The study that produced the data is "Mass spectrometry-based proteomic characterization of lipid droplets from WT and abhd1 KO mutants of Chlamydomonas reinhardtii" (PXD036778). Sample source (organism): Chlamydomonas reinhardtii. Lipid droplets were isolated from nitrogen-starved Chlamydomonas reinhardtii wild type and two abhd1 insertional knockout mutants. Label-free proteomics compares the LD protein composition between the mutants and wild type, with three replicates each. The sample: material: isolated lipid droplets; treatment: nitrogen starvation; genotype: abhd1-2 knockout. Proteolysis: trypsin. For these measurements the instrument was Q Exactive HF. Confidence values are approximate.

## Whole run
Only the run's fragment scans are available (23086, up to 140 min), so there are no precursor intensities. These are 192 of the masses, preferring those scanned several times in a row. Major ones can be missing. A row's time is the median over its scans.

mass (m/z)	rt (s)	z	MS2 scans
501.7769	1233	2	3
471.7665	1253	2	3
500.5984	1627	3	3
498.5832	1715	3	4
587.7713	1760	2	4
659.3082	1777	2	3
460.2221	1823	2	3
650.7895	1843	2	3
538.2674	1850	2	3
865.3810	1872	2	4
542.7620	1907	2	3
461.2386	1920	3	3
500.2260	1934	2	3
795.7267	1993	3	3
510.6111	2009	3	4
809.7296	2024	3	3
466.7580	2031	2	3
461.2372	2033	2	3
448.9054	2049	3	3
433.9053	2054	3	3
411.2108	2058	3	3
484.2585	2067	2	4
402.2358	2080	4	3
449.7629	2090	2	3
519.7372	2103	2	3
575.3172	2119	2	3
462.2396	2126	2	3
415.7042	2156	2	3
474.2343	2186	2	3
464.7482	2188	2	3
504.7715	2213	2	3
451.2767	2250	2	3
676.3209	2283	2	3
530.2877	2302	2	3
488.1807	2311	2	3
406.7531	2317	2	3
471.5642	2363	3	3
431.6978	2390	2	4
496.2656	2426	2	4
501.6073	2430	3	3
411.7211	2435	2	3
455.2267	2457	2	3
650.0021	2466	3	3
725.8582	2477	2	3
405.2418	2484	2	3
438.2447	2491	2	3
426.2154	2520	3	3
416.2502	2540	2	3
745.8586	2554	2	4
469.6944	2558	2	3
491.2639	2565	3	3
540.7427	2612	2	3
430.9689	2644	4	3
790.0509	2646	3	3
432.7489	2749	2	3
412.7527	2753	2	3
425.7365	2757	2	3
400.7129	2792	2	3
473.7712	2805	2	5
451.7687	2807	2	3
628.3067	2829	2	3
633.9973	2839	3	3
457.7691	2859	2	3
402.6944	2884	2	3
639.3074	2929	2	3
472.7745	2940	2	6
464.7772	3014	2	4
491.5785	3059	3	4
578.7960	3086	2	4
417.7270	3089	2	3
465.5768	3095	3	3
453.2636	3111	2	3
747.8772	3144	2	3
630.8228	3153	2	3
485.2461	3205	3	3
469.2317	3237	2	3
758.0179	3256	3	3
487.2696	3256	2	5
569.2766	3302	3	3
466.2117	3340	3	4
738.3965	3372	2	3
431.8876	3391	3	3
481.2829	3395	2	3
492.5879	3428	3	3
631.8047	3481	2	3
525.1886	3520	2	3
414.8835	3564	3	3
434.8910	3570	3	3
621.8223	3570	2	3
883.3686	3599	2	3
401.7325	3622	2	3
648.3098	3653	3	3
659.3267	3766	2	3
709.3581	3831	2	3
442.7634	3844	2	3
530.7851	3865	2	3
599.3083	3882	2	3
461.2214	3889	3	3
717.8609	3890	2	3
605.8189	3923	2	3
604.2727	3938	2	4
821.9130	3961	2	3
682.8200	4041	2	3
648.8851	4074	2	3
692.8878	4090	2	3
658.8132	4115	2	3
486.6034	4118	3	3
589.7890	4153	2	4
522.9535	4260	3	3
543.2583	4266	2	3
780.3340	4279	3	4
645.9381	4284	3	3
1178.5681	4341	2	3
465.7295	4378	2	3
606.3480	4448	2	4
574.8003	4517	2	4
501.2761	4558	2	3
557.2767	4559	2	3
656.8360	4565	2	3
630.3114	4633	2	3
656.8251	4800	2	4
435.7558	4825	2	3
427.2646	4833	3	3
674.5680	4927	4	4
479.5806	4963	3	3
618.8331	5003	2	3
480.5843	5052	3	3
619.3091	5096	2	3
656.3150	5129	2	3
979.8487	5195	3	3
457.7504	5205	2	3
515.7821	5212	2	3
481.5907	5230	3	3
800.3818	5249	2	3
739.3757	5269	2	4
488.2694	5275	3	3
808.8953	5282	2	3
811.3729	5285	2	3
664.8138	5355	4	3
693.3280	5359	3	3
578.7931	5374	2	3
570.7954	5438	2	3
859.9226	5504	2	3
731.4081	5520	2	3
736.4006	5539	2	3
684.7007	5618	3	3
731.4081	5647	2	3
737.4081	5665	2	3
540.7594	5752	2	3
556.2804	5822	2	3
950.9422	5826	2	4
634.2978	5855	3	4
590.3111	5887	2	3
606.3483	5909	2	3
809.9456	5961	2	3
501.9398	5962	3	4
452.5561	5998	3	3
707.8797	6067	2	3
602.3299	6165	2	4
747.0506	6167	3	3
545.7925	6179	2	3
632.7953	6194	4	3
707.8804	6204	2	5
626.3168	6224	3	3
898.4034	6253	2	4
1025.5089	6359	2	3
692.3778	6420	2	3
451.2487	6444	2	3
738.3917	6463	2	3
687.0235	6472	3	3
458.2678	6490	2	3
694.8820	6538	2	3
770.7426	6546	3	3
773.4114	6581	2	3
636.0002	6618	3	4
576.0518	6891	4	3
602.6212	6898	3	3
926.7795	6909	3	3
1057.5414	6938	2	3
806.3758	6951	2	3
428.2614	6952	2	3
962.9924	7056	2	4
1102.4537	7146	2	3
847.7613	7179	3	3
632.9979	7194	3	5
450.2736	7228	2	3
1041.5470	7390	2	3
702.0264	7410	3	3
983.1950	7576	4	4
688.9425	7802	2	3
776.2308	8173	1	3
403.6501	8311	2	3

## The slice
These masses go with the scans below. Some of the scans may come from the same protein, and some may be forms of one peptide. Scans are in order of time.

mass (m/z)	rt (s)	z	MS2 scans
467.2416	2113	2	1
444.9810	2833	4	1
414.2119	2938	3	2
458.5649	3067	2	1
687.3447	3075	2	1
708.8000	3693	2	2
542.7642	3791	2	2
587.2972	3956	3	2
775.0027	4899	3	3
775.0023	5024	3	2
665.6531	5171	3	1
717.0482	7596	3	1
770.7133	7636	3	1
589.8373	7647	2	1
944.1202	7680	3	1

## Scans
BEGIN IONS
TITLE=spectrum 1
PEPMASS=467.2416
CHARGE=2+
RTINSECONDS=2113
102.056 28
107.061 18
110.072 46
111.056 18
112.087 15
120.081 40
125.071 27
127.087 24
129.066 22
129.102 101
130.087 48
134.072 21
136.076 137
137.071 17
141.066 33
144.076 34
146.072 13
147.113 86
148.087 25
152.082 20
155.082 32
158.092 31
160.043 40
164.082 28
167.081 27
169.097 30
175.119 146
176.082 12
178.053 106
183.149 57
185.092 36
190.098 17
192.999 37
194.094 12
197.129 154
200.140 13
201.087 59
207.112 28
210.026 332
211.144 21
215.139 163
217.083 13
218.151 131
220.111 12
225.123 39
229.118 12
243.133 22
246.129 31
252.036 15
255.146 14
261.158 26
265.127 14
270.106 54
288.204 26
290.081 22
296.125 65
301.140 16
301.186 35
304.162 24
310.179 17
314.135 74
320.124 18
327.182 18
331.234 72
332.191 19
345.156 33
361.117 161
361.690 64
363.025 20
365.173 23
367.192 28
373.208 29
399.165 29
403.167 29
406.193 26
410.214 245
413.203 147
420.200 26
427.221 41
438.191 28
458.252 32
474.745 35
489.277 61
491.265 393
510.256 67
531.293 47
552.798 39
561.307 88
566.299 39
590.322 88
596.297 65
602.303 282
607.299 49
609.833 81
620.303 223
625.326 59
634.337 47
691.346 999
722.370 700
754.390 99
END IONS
Sequence: ELAEC(+57.02)LAK
Conf.: probable, 90%
Close rivals: none found
Identified fragments:
691.346 y6
491.265 y4
602.303 y5-H2O
620.303 y5
215.139 a2
361.117 int AEC(+57.02)
218.151 y2
129.102 y1-H2O
147.113 y1
331.234 y3
130.087 y1-NH3
225.123 b2-H2O
403.167 int EC(+57.02)L
102.056 a1
243.133 b2
200.140 y2-H2O

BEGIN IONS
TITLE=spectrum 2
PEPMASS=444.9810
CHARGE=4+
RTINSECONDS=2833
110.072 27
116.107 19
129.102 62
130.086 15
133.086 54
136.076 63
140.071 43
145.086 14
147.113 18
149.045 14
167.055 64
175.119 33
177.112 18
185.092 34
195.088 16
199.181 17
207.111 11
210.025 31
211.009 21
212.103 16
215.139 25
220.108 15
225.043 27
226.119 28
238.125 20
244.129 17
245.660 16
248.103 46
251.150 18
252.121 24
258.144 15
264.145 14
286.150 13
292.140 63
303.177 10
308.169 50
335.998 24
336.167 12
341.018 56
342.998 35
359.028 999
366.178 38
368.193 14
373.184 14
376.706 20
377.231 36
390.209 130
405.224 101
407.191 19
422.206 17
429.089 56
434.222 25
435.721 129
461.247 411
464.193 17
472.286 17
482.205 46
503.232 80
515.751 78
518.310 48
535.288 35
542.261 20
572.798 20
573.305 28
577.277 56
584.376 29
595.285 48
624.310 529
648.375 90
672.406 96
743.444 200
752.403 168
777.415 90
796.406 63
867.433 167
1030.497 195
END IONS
Sequence: QTPGHLIYDKYASQR
Conf.: confident, 99%
Close rivals: none found
Identified fragments:
624.310 y5
461.247 y4
1030.497 y8
752.403 y6
867.433 y7
390.209 y3
405.224 int PGHL
503.232 b5-H2O
515.751 y8++
292.140 int PGH
136.076 immonium Y
518.310 int PGHLI
366.178 b4-H2O
175.119 y1
110.072 immonium H
434.222 y7++
252.121 b5-H2O++
376.706 y6++
407.191 int YDK
212.103 b2-H2O
368.193 y6-NH3++
373.184 y3-NH3
286.150 y2-NH3
303.177 y2

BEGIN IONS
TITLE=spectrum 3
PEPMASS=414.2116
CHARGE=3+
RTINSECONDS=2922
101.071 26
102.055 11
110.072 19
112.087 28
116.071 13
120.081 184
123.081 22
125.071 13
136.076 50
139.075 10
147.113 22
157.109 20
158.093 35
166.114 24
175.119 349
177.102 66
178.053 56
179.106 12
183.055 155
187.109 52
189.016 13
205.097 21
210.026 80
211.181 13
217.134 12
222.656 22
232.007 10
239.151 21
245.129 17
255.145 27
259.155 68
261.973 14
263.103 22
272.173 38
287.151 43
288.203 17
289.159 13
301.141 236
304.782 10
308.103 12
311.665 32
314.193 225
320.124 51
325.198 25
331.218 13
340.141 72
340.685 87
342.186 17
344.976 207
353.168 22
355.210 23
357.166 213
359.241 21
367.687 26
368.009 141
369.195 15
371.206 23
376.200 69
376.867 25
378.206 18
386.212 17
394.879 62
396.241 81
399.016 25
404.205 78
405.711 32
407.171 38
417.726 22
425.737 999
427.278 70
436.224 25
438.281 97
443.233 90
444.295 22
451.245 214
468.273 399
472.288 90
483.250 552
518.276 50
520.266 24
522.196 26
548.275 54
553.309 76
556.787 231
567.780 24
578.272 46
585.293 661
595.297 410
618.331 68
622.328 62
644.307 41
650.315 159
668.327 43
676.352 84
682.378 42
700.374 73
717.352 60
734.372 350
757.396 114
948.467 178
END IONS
Sequence: AGFDVRC(+47.98)IRR
Conf.: probable, 90%
Close rivals: none found
Identified fragments:
425.737 y6++
585.293 y9++
483.250 y7++
595.297 y4
734.372 y5-NH3
175.119 y1
556.787 y8++
314.193 y2-NH3
120.081 immonium F
948.467 y7-NH3
427.278 y3-NH3
376.200 y5++
177.102 int GF-CO
548.275 y8-NH3++
320.124 int GFD
518.276 int FDVR
578.272 y4-NH3
407.171 int VRC(+47.98)
158.093 y1-NH3
112.087 immonium R-NH3
367.687 y5-NH3++
101.071 a2
522.196 int DVRC(+47.98)
166.114 y2++
371.206 int DVR
222.656 y3++
263.103 int FD
205.097 int GF
157.109 y1-H2O
331.218 y2
308.103 int RC(+47.98)

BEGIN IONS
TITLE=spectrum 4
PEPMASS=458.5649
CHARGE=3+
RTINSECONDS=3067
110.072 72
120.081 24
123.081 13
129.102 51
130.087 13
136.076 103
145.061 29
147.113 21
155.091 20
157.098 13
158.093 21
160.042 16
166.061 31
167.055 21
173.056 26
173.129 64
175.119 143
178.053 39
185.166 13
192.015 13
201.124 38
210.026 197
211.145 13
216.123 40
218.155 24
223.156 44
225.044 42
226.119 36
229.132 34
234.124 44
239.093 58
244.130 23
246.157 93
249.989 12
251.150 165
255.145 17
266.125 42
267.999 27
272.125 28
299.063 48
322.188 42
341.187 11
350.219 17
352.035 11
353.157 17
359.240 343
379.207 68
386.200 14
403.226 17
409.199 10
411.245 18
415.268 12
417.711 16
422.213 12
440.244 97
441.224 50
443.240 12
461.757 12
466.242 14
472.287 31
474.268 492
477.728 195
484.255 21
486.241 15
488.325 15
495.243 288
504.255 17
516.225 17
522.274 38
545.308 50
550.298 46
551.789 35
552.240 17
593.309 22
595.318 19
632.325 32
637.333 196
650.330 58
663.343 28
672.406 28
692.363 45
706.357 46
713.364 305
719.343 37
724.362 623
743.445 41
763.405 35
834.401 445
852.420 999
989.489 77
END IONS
Sequence: DGVLHQSYDIAR
Conf.: confident, 99%
Close rivals: none found
Identified fragments:
852.420 y7
724.362 y6
474.268 y4
834.401 y7-H2O
359.240 y3
495.243 y8++
637.333 y5
251.150 int LH
175.119 y1
136.076 immonium Y
246.157 y2
989.489 y8
110.072 immonium H
379.207 int LHQ
650.330 b6
129.102 int GV-CO
706.357 y6-H2O
223.156 int LH-CO
266.125 int HQ
522.274 b5
719.343 b7-H2O
551.789 y9++
229.132 y2-NH3
632.325 b6-H2O
145.061 a2
272.125 b3
173.056 b2
244.130 a3
158.093 y1-NH3
353.157 int HQS
504.255 b5-H2O
516.225 int HQSY
350.219 int VLH
417.711 y7-H2O++
486.241 y8-H2O++
466.242 int LHQS
157.098 int GV

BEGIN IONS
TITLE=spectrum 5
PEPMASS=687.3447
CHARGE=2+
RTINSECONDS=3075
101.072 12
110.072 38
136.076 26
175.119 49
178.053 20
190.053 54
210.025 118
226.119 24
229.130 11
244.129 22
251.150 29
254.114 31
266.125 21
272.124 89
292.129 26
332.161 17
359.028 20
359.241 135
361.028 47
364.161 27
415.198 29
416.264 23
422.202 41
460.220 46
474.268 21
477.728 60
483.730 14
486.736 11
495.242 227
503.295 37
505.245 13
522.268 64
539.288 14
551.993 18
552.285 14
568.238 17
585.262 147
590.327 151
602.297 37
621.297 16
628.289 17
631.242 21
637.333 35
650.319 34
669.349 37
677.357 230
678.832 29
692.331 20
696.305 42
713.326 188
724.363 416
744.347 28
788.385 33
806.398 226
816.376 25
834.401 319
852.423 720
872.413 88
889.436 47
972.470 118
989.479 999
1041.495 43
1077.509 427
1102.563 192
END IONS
The same neutral mass as scan 4, at another charge and at about the same time. Recurring here: scan 4's y1, y3, y4, y5, y6, y7, y8 and y8++.
Sequence: DGVLHQSYDIAR
Conf.: confident, 99%
Close rivals: none found
Identified fragments:
989.479 y8
852.423 y7
724.363 y6
495.242 y8++
1102.563 y9
359.241 y3
272.124 b3
522.268 b5
175.119 y1
110.072 immonium H
637.333 y5
650.319 b6
254.114 b3-H2O
251.150 int LH
678.832 p-NH3++
136.076 immonium Y
244.129 a3
266.125 int HQ
474.268 y4
101.072 immonium Q
486.736 y8-NH3++
229.130 y2-NH3

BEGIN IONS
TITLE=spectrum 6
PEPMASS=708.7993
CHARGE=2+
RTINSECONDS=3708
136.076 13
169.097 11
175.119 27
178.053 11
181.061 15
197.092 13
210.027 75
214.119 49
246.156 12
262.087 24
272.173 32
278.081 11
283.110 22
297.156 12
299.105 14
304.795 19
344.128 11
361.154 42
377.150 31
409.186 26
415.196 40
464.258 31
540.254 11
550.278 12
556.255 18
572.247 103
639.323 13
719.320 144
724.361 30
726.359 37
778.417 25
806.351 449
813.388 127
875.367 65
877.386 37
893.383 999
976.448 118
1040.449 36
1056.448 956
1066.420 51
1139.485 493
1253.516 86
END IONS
Sequence: VNM(+15.99)YSSFYM(+31.99)AR
Conf.: probable, 90%
Close rivals: none found
Identified fragments:
893.383 y7
1056.448 y8
1139.485 y9-CH4SO
806.351 y6
719.320 y5
572.247 y4
875.367 y7-H2O
214.119 b2
361.154 b3
175.119 y1
409.186 y3
262.087 int NM(+15.99)
197.092 b2-NH3
136.076 immonium Y
246.156 y2
297.156 b3-CH4SO
344.128 b3-NH3

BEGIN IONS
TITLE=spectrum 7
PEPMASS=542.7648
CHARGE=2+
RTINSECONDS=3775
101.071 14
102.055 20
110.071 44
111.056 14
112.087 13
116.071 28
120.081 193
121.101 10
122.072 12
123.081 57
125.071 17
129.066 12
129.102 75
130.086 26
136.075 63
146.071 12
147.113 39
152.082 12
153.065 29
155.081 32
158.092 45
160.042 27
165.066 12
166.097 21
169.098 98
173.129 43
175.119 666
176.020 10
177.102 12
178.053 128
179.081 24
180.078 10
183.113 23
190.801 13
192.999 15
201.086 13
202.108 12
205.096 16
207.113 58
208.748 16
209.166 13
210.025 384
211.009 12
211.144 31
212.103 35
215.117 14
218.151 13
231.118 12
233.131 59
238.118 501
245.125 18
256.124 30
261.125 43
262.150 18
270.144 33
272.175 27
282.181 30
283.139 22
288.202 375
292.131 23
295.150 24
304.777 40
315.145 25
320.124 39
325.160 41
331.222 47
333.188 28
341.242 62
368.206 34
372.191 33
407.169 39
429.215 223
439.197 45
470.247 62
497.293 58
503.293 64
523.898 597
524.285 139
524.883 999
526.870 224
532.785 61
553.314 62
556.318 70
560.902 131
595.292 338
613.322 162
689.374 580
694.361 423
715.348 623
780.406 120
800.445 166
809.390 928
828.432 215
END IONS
Sequence: AGFDVRC(+47.98)IR
Conf.: probable, 90%
Close rivals: none found
Identified fragments:
809.390 y6
175.119 y1
694.361 y5
288.202 y2
595.292 y4
120.081 immonium F
158.092 y1-NH3
439.197 y3
320.124 int GFD
407.169 int VRC(+47.98)
101.071 a2
111.056 b2-H2O
112.087 immonium R-NH3
129.066 b2

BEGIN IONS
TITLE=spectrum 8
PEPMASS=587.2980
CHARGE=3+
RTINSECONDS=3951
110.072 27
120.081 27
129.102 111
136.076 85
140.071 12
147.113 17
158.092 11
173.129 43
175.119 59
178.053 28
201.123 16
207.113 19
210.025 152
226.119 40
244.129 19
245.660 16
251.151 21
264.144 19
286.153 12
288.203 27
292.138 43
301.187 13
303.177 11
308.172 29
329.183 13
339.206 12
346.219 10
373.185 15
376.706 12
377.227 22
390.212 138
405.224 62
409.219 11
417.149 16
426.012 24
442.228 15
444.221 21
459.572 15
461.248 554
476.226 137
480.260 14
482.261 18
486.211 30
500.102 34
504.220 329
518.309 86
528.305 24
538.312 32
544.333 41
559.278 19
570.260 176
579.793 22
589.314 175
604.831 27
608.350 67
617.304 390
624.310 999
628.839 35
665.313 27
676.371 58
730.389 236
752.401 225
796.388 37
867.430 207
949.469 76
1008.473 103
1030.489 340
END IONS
Relative to scan 2, the neutral mass is about 17.02 Da lighter. The peaks in common include that scan's y2, y3, y4, y5, y6, y6++, y7 and y8.
Sequence: (-17.03)-QTPGHLIYDKYASQR
Conf.: confident, 99%
Close rivals: none found
Identified fragments:
624.310 y5
461.248 y4
617.304 b6
1030.489 y8
504.220 b5
730.389 b7
752.401 y6
867.430 y7
570.260 int YDKY
390.212 y3
476.226 a5
1008.473 b9
518.309 int PGHLI
136.076 immonium Y
405.224 int PGHL
175.119 y1
292.138 int PGH
628.839 y10++
486.211 b5-H2O
308.172 int GHL
110.072 immonium H
444.221 y4-NH3
251.151 int HL
244.129 int DK
373.185 y3-NH3
286.153 y2-NH3
376.706 y6++
303.177 y2
158.092 y1-NH3

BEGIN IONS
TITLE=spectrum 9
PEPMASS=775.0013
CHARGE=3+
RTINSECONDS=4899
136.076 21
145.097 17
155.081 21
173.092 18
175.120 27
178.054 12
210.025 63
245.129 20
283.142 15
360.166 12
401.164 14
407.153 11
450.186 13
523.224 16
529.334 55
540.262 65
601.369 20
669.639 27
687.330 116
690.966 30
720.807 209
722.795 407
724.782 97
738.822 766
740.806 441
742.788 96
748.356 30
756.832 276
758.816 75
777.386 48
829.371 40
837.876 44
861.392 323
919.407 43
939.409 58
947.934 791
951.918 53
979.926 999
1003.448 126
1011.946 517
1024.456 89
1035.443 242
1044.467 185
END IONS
Sequence: ATQGYM(+15.99)DRVNM(+15.99)YSSFYMAR
Conf.: probable, 90%
Close rivals: none found
Identified fragments:
1011.946 y16++
722.795 b12-H2O++
861.392 y7
687.330 y5
1024.456 y8
540.262 y4
939.409 b8
175.120 y1
155.081 b2-H2O
136.076 immonium Y
173.092 b2
145.097 a2
523.224 y4-NH3
283.142 b3-H2O
360.166 y3-NH3

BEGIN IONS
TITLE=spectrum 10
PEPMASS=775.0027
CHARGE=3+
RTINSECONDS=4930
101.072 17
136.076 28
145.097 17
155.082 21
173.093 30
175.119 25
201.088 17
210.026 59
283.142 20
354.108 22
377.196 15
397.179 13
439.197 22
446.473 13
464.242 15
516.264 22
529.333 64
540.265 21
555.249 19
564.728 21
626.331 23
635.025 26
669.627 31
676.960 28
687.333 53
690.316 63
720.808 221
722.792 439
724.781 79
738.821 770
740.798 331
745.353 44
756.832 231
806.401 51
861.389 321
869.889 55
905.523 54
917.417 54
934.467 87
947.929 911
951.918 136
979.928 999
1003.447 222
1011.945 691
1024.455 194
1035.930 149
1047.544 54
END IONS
Same precursor as scan 9. Shared peaks include scan 9's b2, y1, y4, y5, y7, y8 and y16++.
Sequence: ATQGYM(+15.99)DRVNM(+15.99)YSSFYMAR
Conf.: probable, 90%
Close rivals: none found
Identified fragments:
979.928 y16-CH4SO++
1011.945 y16++
722.792 b12-H2O++
861.389 y7
1024.455 y8
687.333 y5
173.093 b2
136.076 immonium Y
175.119 y1
540.265 y4
155.082 b2-H2O
283.142 b3-H2O
145.097 a2
101.072 immonium Q
377.196 y3

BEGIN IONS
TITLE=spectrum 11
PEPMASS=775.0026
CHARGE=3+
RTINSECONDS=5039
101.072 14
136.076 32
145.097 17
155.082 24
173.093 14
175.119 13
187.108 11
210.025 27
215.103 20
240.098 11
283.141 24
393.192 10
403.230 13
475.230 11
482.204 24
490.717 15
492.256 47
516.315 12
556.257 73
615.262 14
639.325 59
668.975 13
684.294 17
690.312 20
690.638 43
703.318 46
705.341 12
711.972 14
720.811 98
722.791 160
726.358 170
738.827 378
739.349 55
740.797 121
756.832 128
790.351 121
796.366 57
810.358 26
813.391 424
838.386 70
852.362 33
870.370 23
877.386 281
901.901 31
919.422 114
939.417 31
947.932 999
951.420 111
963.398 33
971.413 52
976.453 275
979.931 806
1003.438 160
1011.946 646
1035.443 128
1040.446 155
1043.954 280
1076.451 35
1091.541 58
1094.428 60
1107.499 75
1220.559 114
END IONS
The same precursor as scan 10, but 2 min later. A modification may sit on another residue here, which would move the fragments between the two sites. The peaks in common include scan 10's b2, y1 and y16++.
Sequence: ATQGYMDRVNM(+15.99)YSSFYM(+15.99)AR
Conf.: possible, 60%
Close rivals: ATQGYM(+15.99)DRVNMYSSFYM(+15.99)AR (unlikely, 35%)
Too few site-determining ions to place the modification firmly.
Identified fragments for the leading candidate:
979.931 y16-CH4SO++
1011.946 y16++
813.391 y7-CH4SO
877.386 y7
976.453 y8-CH4SO
726.358 y6-CH4SO
1040.446 y8
790.351 y6
556.257 y4
639.325 y5-CH4SO
492.256 y4-CH4SO
703.318 y5
136.076 immonium Y
901.901 y14++
155.082 b2-H2O
283.141 b3-H2O
145.097 a2
101.072 immonium Q
173.093 b2
175.119 y1
393.192 y3

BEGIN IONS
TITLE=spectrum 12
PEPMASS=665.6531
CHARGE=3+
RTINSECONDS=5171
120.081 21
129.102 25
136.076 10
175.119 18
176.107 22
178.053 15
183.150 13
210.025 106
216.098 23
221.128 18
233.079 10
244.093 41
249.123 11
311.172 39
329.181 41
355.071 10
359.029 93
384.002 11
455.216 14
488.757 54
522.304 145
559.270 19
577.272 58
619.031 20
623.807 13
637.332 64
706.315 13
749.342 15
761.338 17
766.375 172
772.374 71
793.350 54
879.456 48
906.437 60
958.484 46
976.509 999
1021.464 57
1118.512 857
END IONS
Sequence: FTSQVDAKPDLSEWTDR
Conf.: confident, 99%
Close rivals: none found
Identified fragments:
1118.512 y9
766.375 y13++
906.437 y7
577.272 y4
1021.464 y8
793.350 y6
216.098 int SQ
120.081 immonium F
559.270 y4-H2O
221.128 a2
175.119 y1
749.342 b7
706.315 y5
623.807 y10++
249.123 b2

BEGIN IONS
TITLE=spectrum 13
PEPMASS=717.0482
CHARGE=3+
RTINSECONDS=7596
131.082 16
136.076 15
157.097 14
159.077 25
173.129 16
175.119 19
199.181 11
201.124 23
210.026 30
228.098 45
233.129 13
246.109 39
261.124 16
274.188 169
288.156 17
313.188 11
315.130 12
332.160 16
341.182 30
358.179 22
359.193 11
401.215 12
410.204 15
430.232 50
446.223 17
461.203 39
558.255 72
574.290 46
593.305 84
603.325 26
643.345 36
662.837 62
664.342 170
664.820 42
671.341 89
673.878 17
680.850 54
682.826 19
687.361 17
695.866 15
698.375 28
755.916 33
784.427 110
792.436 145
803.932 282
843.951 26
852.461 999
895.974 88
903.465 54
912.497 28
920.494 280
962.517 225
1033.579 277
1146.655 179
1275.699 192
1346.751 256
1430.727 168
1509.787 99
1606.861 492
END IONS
Sequence: SASLSPPYAELIQKAGFDVR
Conf.: confident, 99%
Close rivals: none found
Identified fragments:
852.461 y15++
1606.861 y14
803.932 y14++
920.494 y8
1033.579 y9
1346.751 y12
1275.699 y11
1146.655 y10
664.342 y6
274.188 y2
792.436 y7
671.341 int PPYAEL
895.974 y16++
593.305 y5
558.255 int PPYAE
903.465 y8-NH3
574.290 int PYAEL
228.098 b3-H2O
246.109 b3
461.203 int PYAE
341.182 b4-H2O
843.951 y15-NH3++
159.077 b2
201.124 int SL
358.179 int PPY
175.119 y1
288.156 int SLS
673.878 y12++
446.223 b5
131.082 a2
261.124 int PY
173.129 int SL-CO
332.160 int PYA
136.076 immonium Y
233.129 int PY-CO
359.193 b4

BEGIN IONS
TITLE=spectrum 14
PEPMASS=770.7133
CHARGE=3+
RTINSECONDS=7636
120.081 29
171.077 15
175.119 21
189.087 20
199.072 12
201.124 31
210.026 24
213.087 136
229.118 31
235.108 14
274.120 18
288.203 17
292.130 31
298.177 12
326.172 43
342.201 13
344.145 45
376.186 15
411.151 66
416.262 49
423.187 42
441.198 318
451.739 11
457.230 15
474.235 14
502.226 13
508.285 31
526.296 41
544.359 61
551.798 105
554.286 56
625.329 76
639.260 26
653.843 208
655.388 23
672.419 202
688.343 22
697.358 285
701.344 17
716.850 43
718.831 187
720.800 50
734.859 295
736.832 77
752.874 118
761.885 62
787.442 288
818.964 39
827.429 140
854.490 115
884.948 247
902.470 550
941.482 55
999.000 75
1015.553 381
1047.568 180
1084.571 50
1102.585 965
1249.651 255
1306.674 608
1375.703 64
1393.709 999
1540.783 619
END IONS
Sequence: ESPDLDIFSGFSLDDQKQIR
Conf.: confident, 99%
Close rivals: none found
Identified fragments:
1393.709 y12
1102.585 y9
1540.783 y13
1306.674 y11
902.470 y7
1015.553 y8
441.198 int PDLD
787.442 y6
697.358 y12++
1249.651 y10
884.948 y15++
653.843 y11++
672.419 y5
827.429 y14++
213.087 int PD
551.798 y9++
625.329 y10++
999.000 y17++
411.151 b4-H2O
1375.703 y12-H2O
761.885 y13-H2O++
544.359 y4
554.286 int PDLDI
941.482 y16++
1084.571 y9-H2O
416.262 y3
344.145 int DLD
326.172 int PDL
508.285 y8++
292.130 int FSG
201.124 int SL
229.118 int DL
120.081 immonium F
639.260 b6-H2O
655.388 y5-NH3
175.119 y1
189.087 a2
274.120 int FSG-H2O
288.203 y2
376.186 int DIF
457.230 int DLDI
235.108 int FS
342.201 int LDI
199.072 b2-H2O
451.739 y7++

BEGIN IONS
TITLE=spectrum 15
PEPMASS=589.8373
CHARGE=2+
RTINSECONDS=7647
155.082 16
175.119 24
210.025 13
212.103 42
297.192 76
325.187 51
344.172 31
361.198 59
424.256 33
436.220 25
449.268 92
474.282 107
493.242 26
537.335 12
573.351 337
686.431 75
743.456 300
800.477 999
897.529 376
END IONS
Sequence: (-17.03)-QVAPGGIVIWR
Conf.: confident, 99%
Close rivals: none found
Identified fragments:
800.477 y7
897.529 y8
573.351 y4
743.456 y6
474.282 y3
449.268 y8++
686.431 y5
361.198 y2
325.187 int VAPG
212.103 int PGG
424.256 int PGGIV
344.172 y2-NH3
493.242 b6
436.220 b5
175.119 y1
155.082 int PG
537.335 int PGGIVI

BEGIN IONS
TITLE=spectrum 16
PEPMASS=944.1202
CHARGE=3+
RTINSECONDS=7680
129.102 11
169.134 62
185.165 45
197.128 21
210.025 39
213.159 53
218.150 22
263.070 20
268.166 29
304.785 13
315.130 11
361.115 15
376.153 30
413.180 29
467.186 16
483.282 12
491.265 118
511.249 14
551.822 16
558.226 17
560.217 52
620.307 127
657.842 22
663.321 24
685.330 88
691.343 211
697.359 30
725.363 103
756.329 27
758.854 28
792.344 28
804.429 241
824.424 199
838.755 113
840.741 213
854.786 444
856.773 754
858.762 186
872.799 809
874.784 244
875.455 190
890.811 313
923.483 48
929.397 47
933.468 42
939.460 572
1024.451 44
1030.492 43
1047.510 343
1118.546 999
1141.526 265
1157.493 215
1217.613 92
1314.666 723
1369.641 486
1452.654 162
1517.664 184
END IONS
Compared with scan 1, this peptide measures about 1896.87 Da heavier. Shared peaks include that scan's y2, y4, y5 and y6.
Sequence: VILM(+15.99)DHVDW(+31.99)LDMPVANELAEC(+57.02)LAK
Conf.: likely, 70%
Close rivals: VILM(+31.99)DHVDWLDM(+15.99)PVANELAEC(+57.02)LAK (unlikely, 10%); VILMDHVDW(+31.99)LDM(+15.99)PVANELAEC(+57.02)LAK (unlikely, 5%)
Too few site-determining ions to place the modification firmly.
Identified fragments for the leading candidate:
1118.546 y10
1314.666 y12
939.460 b8
1047.510 y9
804.429 y7
691.343 y6
824.424 b7
875.455 b8-CH4SO
620.307 y5
491.265 y4
725.363 b6
1217.613 y11
169.134 int PV-CO
213.159 b2
185.165 a2
1030.492 y9-NH3
933.468 y8
376.153 int LM(+15.99)D
268.166 int PVA
657.842 y12++
218.150 y2
197.128 int PV
263.070 int M(+15.99)D
467.186 int DHVD
361.115 int AEC(+57.02)
511.249 int PVANE
315.130 int ANE
129.102 y1-H2O

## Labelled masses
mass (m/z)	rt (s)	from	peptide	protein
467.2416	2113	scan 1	ELAEC(+57.02)LAK	BTA1
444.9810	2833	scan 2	QTPGHLIYDKYASQR	Phosphodiesterase (A0A2K3D180)
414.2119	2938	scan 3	AGFDVRC(+47.98)IRR	BTA1
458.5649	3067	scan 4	DGVLHQSYDIAR	Uncharacterized protein (A8JAB9)
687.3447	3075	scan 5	DGVLHQSYDIAR	Uncharacterized protein (A8JAB9)
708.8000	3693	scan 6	VNM(+15.99)YSSFYM(+31.99)AR	BTA1
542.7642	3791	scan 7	AGFDVRC(+47.98)IR	BTA1
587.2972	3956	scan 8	(-17.03)-QTPGHLIYDKYASQR	Phosphodiesterase (A0A2K3D180)
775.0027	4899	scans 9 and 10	ATQGYM(+15.99)DRVNM(+15.99)YSSFYMAR	BTA1
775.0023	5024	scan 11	ATQGYMDRVNM(+15.99)YSSFYM(+15.99)AR (site uncertain)	BTA1
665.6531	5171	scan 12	FTSQVDAKPDLSEWTDR	Phosphodiesterase (A0A2K3D180)
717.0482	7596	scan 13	SASLSPPYAELIQKAGFDVR	BTA1
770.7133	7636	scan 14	ESPDLDIFSGFSLDDQKQIR	Phosphodiesterase (A0A2K3D180)
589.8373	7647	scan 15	(-17.03)-QVAPGGIVIWR	BTA1
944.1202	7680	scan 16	VILM(+15.99)DHVDW(+31.99)LDMPVANELAEC(+57.02)LAK (site uncertain)	BTA1

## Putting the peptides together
- Scans 1, 3, 6, 7, 9, 10, 11, 13, 15 and 16: 8 peptides of Betaine lipid synthase (BTA1, Q6DN05). These scans cover residues 581-658 of its 666 residues.
- Scans 2, 8, 12 and 14: 3 peptides of Phosphodiesterase (CHLRE_13g603000v5, A0A2K3D180). These scans cover residues 87-101, 256-275 and 297-313 of its 484 residues.